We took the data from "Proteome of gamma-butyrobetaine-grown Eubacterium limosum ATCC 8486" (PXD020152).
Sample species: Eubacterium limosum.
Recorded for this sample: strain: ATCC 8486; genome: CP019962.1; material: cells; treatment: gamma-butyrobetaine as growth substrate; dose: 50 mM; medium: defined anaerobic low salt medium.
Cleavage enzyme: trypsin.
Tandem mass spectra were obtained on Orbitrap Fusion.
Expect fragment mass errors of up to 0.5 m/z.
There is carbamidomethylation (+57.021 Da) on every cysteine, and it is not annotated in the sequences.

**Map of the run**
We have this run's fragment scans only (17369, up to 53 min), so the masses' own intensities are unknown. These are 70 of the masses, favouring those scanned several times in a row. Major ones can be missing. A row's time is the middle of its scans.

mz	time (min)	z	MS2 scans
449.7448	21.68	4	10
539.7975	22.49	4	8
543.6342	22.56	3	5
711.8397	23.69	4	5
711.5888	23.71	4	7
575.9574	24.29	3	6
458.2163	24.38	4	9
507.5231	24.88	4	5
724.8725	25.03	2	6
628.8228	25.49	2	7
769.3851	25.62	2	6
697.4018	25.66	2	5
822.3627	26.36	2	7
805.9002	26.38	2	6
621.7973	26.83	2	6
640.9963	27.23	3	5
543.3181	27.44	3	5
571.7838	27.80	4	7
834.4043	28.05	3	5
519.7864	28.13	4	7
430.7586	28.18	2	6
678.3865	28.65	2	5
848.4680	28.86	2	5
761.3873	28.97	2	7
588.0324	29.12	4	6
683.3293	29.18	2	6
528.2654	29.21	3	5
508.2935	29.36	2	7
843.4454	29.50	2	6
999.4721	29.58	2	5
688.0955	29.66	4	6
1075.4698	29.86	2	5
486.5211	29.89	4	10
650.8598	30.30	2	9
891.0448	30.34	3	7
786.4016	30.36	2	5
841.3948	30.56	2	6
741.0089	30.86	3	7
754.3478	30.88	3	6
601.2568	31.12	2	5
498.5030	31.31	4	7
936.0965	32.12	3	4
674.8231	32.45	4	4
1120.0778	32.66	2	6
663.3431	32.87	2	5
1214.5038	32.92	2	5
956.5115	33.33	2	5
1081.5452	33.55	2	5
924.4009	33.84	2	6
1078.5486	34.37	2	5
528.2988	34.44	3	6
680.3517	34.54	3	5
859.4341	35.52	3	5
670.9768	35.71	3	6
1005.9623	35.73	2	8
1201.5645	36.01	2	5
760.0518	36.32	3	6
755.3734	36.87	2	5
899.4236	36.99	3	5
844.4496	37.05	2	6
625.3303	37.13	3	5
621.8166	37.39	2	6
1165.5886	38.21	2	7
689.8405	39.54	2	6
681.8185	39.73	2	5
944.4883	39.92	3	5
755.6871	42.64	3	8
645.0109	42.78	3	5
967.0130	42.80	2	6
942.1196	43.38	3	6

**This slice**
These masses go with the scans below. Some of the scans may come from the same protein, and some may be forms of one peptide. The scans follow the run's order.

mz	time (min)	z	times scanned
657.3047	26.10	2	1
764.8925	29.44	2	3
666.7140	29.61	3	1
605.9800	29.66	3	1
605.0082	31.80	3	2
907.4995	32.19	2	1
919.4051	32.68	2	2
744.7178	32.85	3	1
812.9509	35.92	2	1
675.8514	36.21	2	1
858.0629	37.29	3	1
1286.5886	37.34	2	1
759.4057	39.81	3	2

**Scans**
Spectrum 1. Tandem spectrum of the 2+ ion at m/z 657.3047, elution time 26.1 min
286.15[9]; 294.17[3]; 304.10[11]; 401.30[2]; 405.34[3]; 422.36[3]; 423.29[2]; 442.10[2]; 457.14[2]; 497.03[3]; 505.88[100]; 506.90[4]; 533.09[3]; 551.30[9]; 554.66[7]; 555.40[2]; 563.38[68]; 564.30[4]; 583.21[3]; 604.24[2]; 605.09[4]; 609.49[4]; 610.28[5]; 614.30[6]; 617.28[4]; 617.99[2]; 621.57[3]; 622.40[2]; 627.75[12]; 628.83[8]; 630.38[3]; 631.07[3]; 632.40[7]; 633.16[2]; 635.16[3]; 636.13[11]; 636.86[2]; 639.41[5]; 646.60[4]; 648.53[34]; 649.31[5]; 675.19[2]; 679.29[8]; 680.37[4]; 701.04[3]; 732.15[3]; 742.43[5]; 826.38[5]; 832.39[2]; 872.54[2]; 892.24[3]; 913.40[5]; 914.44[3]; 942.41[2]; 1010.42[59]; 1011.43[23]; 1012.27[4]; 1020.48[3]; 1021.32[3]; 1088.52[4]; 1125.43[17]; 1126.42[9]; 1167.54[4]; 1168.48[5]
Matches:
1) STDPSFQEQFK (prob. 99%)
Fragment matches: b(3)-H2O (286.15); y(2) (294.17); b(3) (304.10); y(3) (422.36); y(8)++ (505.88); y(4) (551.30); y(9)++ (563.38); b(6)-H2O (617.28); b(6) (635.16); parent-H2O++ (648.53); y(5) (679.29); y(5) isotope (680.37); y(6) (826.38); b(8) (892.24); y(7) (913.40); y(7) isotope (914.44); y(8) (1010.42); y(8) isotope (1011.43); b(9) (1020.48); y(9) (1125.43); y(9) isotope (1126.42); b(10) (1167.54)

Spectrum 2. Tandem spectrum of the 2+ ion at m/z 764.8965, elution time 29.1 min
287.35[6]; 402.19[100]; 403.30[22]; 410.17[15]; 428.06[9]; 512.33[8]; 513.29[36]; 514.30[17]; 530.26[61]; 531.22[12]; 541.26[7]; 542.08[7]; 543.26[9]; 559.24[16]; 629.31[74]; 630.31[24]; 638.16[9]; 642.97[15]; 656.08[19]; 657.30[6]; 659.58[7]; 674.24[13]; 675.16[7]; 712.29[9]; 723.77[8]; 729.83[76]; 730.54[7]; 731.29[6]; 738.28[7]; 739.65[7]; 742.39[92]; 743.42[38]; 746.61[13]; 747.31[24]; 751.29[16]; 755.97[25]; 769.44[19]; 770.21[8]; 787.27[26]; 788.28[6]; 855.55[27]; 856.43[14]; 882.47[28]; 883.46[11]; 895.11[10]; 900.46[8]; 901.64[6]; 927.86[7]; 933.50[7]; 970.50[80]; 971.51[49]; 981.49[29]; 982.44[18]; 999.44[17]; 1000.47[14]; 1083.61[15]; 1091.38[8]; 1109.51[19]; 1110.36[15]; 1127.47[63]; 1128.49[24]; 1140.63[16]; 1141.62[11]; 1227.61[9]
Matches:
1) EDGSGIDIIVQPGTK (prob. 99%)
Fragment matches: y(4) (402.19); y(4) isotope (403.30); b(5)-H2O (428.06); y(5)-H2O (512.33); y(5) (530.26); b(6)-H2O (541.26); b(6) (559.24); y(6) (629.31); y(6) isotope (630.31); y(13)++ (642.97); b(7) (674.24); b(7) isotope (675.16); y(7) (742.39); y(7) isotope (743.42); parent-H2O++ (755.97); b(8) (787.27); b(8) isotope (788.28); y(8) (855.55); y(8) isotope (856.43); b(9)-H2O (882.47); b(9)-H2O isotope (883.46); b(9) (900.46); b(9) isotope (901.64); y(9) (970.50); y(9) isotope (971.51); b(10)-H2O (981.49); b(10)-H2O isotope (982.44); b(10) (999.44); y(10) (1083.61); b(11)-H2O (1109.51); b(11)-H2O isotope (1110.36); b(11) (1127.47); b(11) isotope (1128.49); y(11) (1140.63); y(11) isotope (1141.62); y(12) (1227.61)

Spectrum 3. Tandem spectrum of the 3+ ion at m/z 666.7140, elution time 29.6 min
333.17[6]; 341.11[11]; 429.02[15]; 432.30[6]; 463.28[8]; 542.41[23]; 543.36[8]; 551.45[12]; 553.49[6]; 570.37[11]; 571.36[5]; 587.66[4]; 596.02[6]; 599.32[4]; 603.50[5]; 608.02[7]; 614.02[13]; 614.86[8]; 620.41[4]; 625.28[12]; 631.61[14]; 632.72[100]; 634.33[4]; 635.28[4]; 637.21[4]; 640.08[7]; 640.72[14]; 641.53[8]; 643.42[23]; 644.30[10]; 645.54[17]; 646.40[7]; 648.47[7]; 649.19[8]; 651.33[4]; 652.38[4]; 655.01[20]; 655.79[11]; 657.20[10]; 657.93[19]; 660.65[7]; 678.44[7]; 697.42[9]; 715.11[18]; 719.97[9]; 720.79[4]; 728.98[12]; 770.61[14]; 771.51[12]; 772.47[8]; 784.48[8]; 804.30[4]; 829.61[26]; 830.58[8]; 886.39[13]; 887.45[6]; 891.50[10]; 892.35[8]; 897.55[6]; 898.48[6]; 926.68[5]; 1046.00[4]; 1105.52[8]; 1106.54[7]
Matches:
1) GKITGITILSQNETPGLGAK (prob. 90%)
Fragment matches: y(6) (542.41); y(6) isotope (543.36); y(11)++ (551.45); b(6) (570.37); b(6) isotope (571.36); y(12)++ (608.02); b(12)++ (614.02); y(7) (643.42); y(7) isotope (644.30); b(13)++ (678.44); y(14)++ (715.11); b(14)-H2O++ (719.97); b(14)++ (728.98); b(8) (784.48); y(9) (886.39); y(9) isotope (887.45); b(9) (897.55); b(19)++ (926.68)

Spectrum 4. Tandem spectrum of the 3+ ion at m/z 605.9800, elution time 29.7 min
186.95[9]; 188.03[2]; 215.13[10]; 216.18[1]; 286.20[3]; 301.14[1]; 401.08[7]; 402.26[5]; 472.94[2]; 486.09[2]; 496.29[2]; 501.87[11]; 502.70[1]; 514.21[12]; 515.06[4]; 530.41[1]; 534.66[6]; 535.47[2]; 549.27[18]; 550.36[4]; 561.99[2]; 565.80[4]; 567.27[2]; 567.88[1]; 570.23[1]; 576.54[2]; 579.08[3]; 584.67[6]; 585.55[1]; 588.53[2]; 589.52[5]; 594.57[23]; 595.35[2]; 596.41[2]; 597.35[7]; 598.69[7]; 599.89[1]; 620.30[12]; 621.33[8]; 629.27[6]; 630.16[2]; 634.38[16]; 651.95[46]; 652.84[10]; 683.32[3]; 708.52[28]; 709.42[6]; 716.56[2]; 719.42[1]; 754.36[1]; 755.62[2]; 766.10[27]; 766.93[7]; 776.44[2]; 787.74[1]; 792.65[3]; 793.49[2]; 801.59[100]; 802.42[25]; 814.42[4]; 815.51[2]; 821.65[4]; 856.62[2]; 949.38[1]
Matches:
1) DVADIDGKPEGVAFNIR (prob. 99%)
Fragment matches: a(2) (186.95); b(2) (215.13); b(3) (286.20); b(4) (401.08); y(9)++ (501.87); b(5) (514.21); b(5) isotope (515.06); y(4) (549.27); y(4) isotope (550.36); y(10)++ (565.80); y(11)++ (594.57); b(12)++ (598.69); y(5) (620.30); b(6) (629.27); b(6) isotope (630.16); b(13)++ (634.38); y(12)++ (651.95); y(13)++ (708.52); y(14)++ (766.10); y(15)++ (801.59); b(8) (814.42); b(8) isotope (815.51)

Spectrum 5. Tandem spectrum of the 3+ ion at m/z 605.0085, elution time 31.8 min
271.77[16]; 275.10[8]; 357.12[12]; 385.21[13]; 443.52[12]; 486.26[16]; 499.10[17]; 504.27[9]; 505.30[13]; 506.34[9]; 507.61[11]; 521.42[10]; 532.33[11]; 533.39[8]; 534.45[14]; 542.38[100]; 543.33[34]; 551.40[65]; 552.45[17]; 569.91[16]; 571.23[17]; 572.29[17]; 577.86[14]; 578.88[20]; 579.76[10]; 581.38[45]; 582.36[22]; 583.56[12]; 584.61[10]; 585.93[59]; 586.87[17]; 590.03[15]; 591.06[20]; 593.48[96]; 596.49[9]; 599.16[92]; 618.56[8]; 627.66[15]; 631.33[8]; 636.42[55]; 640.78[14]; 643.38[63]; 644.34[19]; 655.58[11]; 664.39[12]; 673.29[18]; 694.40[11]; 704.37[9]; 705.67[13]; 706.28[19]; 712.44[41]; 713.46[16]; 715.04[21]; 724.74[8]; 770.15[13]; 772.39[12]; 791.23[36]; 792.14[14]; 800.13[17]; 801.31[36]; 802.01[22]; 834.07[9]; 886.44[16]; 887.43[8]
Relative to scan 3, this peptide measures about 185.12 Da lighter. The peaks in common include that scan's y(6), y(7), y(9), y(11)++ and y(14)++. Shifted by that mass, divided by the ion's charge: scan 3's b(6) to 385.21 (b(4) here), b(9) to 712.44 (b(7) here), b(12)++ to 521.42 (b(10)++ here), b(13)++ to 585.93 (b(11)++ here), b(14)++ to 636.42 (b(12)++ here).
Matches:
1) ITGITILSQNETPGLGAK (prob. 99%)
Fragment matches: y(3) (275.10); b(4) (385.21); b(5) (486.26); b(10)++ (521.42); y(6) (542.38); y(6) isotope (543.33); y(11)++ (551.40); b(6)-H2O (581.38); b(6)-H2O isotope (582.36); b(11)++ (585.93); b(12)++ (636.42); y(7) (643.38); y(7) isotope (644.34); y(13)++ (664.39); b(7)-H2O (694.40); b(7) (712.44); y(14)++ (715.04); b(15)++ (770.15); y(8) (772.39); y(16)++ (800.13); b(17)++ (834.07); y(9) (886.44); y(9) isotope (887.43)

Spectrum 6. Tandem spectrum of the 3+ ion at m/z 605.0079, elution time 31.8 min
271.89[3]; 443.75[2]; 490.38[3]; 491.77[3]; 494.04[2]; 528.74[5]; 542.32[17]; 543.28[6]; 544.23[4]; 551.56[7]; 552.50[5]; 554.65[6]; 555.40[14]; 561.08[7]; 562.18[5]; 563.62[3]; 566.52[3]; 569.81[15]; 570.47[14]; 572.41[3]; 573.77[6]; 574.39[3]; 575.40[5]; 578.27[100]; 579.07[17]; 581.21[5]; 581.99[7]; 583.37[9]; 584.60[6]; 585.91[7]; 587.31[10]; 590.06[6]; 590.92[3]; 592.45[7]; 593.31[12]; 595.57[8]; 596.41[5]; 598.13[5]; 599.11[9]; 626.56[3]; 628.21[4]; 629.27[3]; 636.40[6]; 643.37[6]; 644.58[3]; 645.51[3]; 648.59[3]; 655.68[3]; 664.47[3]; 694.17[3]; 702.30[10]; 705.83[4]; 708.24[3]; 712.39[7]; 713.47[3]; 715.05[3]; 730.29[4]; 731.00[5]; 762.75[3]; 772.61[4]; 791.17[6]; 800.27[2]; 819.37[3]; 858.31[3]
Same precursor as scan 5 and at about the same time. Shared peaks include scan 5's b(7), y(6) and y(7).
Matches:
1) ITGITILSQNETPGLGAK (prob. 99%)
Fragment matches: y(6) (542.32); y(6) isotope (543.28); y(7) (643.37); b(7) (712.39)

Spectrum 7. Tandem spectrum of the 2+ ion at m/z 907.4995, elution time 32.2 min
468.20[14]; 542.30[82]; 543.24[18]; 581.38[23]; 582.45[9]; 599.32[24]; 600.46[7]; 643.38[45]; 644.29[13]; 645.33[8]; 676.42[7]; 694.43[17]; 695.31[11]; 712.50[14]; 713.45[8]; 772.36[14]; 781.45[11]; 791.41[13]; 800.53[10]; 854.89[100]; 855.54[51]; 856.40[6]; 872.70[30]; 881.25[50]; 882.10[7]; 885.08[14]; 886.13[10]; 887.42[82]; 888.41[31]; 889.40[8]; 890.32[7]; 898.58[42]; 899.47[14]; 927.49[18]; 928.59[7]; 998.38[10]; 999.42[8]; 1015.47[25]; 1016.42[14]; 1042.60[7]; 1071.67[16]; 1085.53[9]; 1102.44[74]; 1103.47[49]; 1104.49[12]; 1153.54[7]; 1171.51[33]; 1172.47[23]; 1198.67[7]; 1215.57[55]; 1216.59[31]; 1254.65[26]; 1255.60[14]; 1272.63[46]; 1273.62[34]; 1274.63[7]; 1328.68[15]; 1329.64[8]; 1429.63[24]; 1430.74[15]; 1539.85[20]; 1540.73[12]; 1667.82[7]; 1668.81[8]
Against scan 5, the neutral mass is about 0.98 Da heavier. Shared peaks include scan 5's b(7), y(6), y(7), y(8) and y(16)++.
Matches:
1) ITGITILSQN(+0.98)ETPGLGAK (prob. 98%)
Fragment matches: b(5)-H2O (468.20); y(6) (542.30); y(6) isotope (543.24); b(6)-H2O (581.38); b(6)-H2O isotope (582.45); b(6) (599.32); b(6) isotope (600.46); y(7) (643.38); y(7) isotope (644.29); b(7)-H2O (694.43); b(7) (712.50); b(7) isotope (713.45); y(8) (772.36); b(8)-H2O (781.45); y(16)-H2O++ (791.41); y(16)++ (800.53); y(9) (887.42); y(9) isotope (888.41); parent-H2O++ (898.58); b(9) (927.49); b(9) isotope (928.59); y(10)-NH3 (998.38); y(10)-NH3 isotope (999.42); y(10) (1015.47); y(10) isotope (1016.42); b(10) (1042.60); y(11)-NH3 (1085.53); y(11) (1102.44); y(11) isotope (1103.47); b(11)-H2O (1153.54); b(11) (1171.51); b(11) isotope (1172.47); y(12)-NH3 (1198.67); y(12) (1215.57); y(12) isotope (1216.59); b(12)-H2O (1254.65); b(12) (1272.63); b(12) isotope (1273.62); y(13) (1328.68); y(13) isotope (1329.64); y(14) (1429.63); y(14) isotope (1430.74); b(15) (1539.85); b(15) isotope (1540.73); b(17) (1667.82); b(17) isotope (1668.81)

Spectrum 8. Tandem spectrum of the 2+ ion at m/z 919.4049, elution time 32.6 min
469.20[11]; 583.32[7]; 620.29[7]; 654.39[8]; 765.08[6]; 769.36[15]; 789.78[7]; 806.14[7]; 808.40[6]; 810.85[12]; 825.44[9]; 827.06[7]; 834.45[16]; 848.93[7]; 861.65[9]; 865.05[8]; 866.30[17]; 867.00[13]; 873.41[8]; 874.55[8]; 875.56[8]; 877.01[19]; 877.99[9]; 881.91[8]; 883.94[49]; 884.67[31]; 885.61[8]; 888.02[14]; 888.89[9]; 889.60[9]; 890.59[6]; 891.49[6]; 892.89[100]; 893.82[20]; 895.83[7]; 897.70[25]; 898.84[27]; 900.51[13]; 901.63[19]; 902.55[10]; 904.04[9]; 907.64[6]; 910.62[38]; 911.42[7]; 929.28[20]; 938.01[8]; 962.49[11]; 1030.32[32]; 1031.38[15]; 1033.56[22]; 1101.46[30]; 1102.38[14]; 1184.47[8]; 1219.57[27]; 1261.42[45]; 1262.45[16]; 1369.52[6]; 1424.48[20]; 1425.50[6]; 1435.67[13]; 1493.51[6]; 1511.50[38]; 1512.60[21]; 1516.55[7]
Matches:
1) GLGVSYCATCDANFFR (prob. 99%)
Fragment matches: y(3) (469.20); y(4) (583.32); y(5) (654.39); y(6) (769.36); b(8) (808.40); y(14)-H2O++ (825.44); y(14)++ (834.45); y(15)-H2O++ (881.91); parent-H2O++ (910.62); y(7) (929.28); y(8) (1030.32); y(8) isotope (1031.38); y(9) (1101.46); y(9) isotope (1102.38); b(11) (1184.47); y(10) (1261.42); y(10) isotope (1262.45); b(13) (1369.52); y(11) (1424.48); y(11) isotope (1425.50); y(12)-H2O (1493.51); y(12) (1511.50); y(12) isotope (1512.60); b(14) (1516.55)

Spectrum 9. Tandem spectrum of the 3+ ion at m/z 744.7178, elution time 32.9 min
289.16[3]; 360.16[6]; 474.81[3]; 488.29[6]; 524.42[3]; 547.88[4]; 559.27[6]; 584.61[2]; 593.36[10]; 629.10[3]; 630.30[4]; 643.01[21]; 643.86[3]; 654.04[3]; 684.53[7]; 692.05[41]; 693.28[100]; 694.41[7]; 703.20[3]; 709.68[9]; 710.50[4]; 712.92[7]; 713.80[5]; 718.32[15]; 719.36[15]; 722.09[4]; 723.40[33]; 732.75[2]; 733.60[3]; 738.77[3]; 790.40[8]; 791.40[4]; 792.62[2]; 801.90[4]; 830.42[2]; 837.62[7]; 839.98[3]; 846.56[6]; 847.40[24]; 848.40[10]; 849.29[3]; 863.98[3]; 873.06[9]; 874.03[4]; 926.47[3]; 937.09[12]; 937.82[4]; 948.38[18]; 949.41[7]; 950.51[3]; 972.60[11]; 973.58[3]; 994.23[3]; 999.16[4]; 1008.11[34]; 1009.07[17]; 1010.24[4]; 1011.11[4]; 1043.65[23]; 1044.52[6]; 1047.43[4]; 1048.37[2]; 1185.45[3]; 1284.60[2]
Matches: no confident match

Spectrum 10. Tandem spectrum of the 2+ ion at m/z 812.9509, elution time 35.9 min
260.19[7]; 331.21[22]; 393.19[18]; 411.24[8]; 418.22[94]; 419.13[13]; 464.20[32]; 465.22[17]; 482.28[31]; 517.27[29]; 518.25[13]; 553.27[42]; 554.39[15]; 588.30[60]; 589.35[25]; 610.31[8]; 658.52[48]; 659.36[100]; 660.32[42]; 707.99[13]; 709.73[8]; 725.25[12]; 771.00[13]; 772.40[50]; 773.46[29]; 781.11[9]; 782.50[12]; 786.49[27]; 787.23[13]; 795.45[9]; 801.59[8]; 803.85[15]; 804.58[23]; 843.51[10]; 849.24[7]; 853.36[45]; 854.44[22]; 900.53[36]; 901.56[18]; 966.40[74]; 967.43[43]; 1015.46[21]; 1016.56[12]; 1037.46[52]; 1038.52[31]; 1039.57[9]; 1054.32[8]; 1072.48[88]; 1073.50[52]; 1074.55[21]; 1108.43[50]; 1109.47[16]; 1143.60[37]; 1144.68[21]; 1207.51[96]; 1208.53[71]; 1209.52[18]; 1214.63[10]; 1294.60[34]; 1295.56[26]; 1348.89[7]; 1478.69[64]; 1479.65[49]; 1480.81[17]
Matches:
1) (-17.03)-QVVTAAGDGAIAAVSAIK (prob. 99%)
Fragment matches: y(2) (260.19); y(3) (331.21); b(4)-H2O (393.19); b(4) (411.24); y(4) (418.22); y(4) isotope (419.13); b(5)-H2O (464.20); b(5) (482.28); y(5) (517.27); y(5) isotope (518.25); b(6) (553.27); b(6) isotope (554.39); y(6) (588.30); y(6) isotope (589.35); b(7) (610.31); y(15)++ (658.52); y(7) (659.36); y(7) isotope (660.32); y(16)++ (707.99); b(8) (725.25); y(8) (772.40); y(8) isotope (773.46); parent-H2O++ (803.85); y(9) (843.51); b(10) (853.36); b(10) isotope (854.44); y(10) (900.53); y(10) isotope (901.56); b(11) (966.40); b(11) isotope (967.43); y(11) (1015.46); y(11) isotope (1016.56); b(12) (1037.46); b(12) isotope (1038.52); y(12) (1072.48); y(12) isotope (1073.50); b(13) (1108.43); b(13) isotope (1109.47); y(13) (1143.60); y(13) isotope (1144.68); b(14) (1207.51); b(14) isotope (1208.53); y(14) (1214.63); b(15) (1294.60); b(15) isotope (1295.56); b(17) (1478.69); b(17) isotope (1479.65)

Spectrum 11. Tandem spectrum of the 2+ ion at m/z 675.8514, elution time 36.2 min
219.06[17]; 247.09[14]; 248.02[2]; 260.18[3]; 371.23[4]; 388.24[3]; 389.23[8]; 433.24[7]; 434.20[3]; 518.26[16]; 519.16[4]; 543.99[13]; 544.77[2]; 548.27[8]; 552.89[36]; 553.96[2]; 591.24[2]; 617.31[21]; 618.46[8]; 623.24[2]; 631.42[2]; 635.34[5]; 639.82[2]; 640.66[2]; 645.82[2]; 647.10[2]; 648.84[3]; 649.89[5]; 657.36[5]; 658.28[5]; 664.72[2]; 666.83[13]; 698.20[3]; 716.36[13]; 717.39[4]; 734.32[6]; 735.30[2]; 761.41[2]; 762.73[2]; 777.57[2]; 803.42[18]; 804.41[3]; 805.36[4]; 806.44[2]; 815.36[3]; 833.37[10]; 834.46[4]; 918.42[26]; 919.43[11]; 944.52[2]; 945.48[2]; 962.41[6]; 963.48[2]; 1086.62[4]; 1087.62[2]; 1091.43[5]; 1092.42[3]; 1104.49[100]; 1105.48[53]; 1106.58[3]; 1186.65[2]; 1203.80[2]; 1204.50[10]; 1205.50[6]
Matches:
1) FVWDSVVEEIK (prob. 99%)
Fragment matches: a(2) (219.06); b(2) (247.09); y(2) (260.18); y(3)-H2O (371.23); y(3) (389.23); b(3) (433.24); y(4) (518.26); y(4) isotope (519.16); y(9)-H2O++ (543.99); b(4) (548.27); y(9)++ (552.89); y(5) (617.31); y(5) isotope (618.46); b(5) (635.34); parent-H2O++ (666.83); y(6) (716.36); y(6) isotope (717.39); b(6) (734.32); b(6) isotope (735.30); y(7) (803.42); y(7) isotope (804.41); a(7) (805.36); b(7)-H2O (815.36); b(7) (833.37); b(7) isotope (834.46); y(8) (918.42); y(8) isotope (919.43); b(8)-H2O (944.52); b(8)-H2O isotope (945.48); b(8) (962.41); b(8) isotope (963.48); y(9)-H2O (1086.62); y(9)-H2O isotope (1087.62); b(9) (1091.43); b(9) isotope (1092.42); y(9) (1104.49); y(9) isotope (1105.48); b(10) (1204.50); b(10) isotope (1205.50)

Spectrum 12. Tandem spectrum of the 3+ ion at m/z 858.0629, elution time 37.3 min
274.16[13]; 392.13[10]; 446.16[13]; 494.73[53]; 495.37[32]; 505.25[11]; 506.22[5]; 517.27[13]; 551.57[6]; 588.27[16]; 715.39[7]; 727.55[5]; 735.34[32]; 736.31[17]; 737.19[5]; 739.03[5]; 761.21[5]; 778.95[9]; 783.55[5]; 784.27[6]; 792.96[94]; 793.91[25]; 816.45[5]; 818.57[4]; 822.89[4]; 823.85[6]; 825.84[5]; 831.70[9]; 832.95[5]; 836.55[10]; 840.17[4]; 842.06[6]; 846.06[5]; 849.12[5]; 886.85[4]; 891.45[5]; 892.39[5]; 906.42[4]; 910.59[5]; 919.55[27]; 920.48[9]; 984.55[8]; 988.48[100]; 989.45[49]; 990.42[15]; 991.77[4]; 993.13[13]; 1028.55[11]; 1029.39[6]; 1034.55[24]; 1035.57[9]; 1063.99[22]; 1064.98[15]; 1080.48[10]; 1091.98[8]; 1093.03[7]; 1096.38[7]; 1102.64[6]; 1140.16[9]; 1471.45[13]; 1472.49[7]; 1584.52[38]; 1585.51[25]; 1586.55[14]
Matches:
1) DYLITDEDMCTNIPGVFAAGDVR (prob. 99%)
Fragment matches: y(2) (274.16); b(3) (392.13); y(4) (446.16); y(10)++ (494.73); b(4) (505.25); b(4) isotope (506.22); y(5) (517.27); y(6) (588.27); y(7) (735.34); y(14)++ (739.03); b(13)++ (792.96); y(8)-H2O (816.45); y(9) (891.45); b(16)-H2O++ (910.59); b(16)++ (919.55); y(10) (988.48); y(10) isotope (989.45); b(17)++ (993.13); b(18)++ (1028.55); y(19)++ (1034.55); b(19)++ (1063.99); b(9) (1096.38); b(12) (1471.45); b(12) isotope (1472.49); b(13) (1584.52); b(13) isotope (1585.51)

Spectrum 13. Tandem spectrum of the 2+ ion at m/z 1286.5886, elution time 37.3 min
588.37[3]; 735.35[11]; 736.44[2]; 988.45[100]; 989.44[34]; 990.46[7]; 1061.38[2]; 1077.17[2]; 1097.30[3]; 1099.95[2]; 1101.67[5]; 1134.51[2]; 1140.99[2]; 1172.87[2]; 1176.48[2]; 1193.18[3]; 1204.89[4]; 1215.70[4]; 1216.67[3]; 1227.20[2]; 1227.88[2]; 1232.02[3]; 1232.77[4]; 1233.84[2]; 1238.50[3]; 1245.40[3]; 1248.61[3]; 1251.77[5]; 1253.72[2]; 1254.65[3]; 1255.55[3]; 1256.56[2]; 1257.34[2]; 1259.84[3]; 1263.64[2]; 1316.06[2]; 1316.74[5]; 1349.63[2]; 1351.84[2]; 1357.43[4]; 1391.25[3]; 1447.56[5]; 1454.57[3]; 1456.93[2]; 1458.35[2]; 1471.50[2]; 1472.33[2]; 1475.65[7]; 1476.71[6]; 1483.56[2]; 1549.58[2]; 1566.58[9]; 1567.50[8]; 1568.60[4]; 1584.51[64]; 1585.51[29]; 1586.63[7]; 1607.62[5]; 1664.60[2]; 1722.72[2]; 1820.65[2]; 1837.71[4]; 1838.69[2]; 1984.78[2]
Same neutral mass as scan 12, in a different charge state and at about the same time. The peaks in common include that scan's b(12), b(13), y(7) and y(10).
Matches:
1) DYLITDEDMCTNIPGVFAAGDVR (prob. 90%)
Fragment matches: y(7) (735.35); y(7) isotope (736.44); y(10) (988.45); y(10) isotope (989.44); y(11) (1101.67); y(12) (1215.70); y(12) isotope (1216.67); b(10)-H2O (1238.50); y(13) (1316.74); b(11) (1357.43); b(12)-NH3 (1454.57); b(12) (1471.50); b(12) isotope (1472.33); b(13)-H2O (1566.58); b(13) (1584.51); b(13) isotope (1585.51); y(15) (1607.62); b(14)-NH3 (1664.60); y(16) (1722.72); b(16)-NH3 (1820.65); b(16) (1837.71); b(16) isotope (1838.69); b(17) (1984.78)

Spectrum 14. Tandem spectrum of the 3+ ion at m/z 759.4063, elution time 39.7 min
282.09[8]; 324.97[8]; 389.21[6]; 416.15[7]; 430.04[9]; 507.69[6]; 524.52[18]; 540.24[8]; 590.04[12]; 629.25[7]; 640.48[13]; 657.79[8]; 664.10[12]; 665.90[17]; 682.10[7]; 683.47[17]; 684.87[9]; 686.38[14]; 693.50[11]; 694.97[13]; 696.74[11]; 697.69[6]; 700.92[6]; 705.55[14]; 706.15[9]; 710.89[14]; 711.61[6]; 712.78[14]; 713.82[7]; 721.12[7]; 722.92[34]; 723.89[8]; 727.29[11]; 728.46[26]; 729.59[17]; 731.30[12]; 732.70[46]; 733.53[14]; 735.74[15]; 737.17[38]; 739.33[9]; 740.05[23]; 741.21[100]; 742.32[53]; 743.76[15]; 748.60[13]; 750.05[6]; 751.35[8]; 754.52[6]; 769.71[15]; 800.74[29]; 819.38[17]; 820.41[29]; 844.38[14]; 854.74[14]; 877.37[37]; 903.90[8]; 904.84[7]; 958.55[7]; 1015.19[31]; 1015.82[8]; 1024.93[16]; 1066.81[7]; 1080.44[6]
Matches:
1) NLEIAVVGGGDTAIEEAIYLTK (prob. 90%)
Fragment matches: y(9)++ (540.24); b(6) (640.48); y(13)++ (712.78); b(7) (739.33); y(14)++ (741.21); y(15)++ (769.71); y(16)++ or y(7)-H2O (819.38); b(17)++ or y(7)-NH3 (820.41); b(18)++ (877.37); y(18)++ (903.90); b(19)++ (958.55); b(20)++ (1015.19); y(20)++ (1024.93)

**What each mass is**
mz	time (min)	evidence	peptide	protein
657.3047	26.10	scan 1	STDPSFQEQFK	rnfG
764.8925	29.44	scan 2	EDGSGIDIIVQPGTK	ABC transporter permease (A0AAC9QYI7)
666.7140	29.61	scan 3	GKITGITILSQNETPGLGAK	rnfG
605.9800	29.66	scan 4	DVADIDGKPEGVAFNIR	ABC transporter permease (A0AAC9QYI7)
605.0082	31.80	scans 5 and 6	ITGITILSQNETPGLGAK	rnfG
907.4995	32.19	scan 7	ITGITILSQN(+0.98)ETPGLGAK	rnfG
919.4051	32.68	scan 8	GLGVSYCATCDANFFR	Thioredoxin reductase (A0A6N3BGQ9)
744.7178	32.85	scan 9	unassigned	-
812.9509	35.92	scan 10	(-17.03)-QVVTAAGDGAIAAVSAIK	Thioredoxin reductase (A0A6N3BGQ9)
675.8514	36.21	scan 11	FVWDSVVEEIK	Thioredoxin reductase (A0A6N3BGQ9)
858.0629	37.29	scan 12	DYLITDEDMCTNIPGVFAAGDVR	Thioredoxin reductase (A0A6N3BGQ9)
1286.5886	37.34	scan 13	DYLITDEDMCTNIPGVFAAGDVR	Thioredoxin reductase (A0A6N3BGQ9)
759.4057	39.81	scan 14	NLEIAVVGGGDTAIEEAIYLTK	Thioredoxin reductase (A0A6N3BGQ9)

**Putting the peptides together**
- Scans 1, 3, 5, 6 and 7: 3 peptides of Ion-translocating oxidoreductase complex subunit G (rnfG, A0AAC9QY81). These scans cover residues 124-154 of its 209 residues.
- Scans 2 and 4: 2 peptides of ABC transporter permease (B2M23_00715, A0AAC9QYI7). These scans cover residues 11-27 and 47-61 of its 306 residues.
- Scans 8, 10, 11, 12, 13 and 14: 5 peptides of Thioredoxin reductase (trxB_3, A0A6N3BGQ9). These scans cover residues 126-163, 195-205, 254-276 and 282-299 of its 310 residues.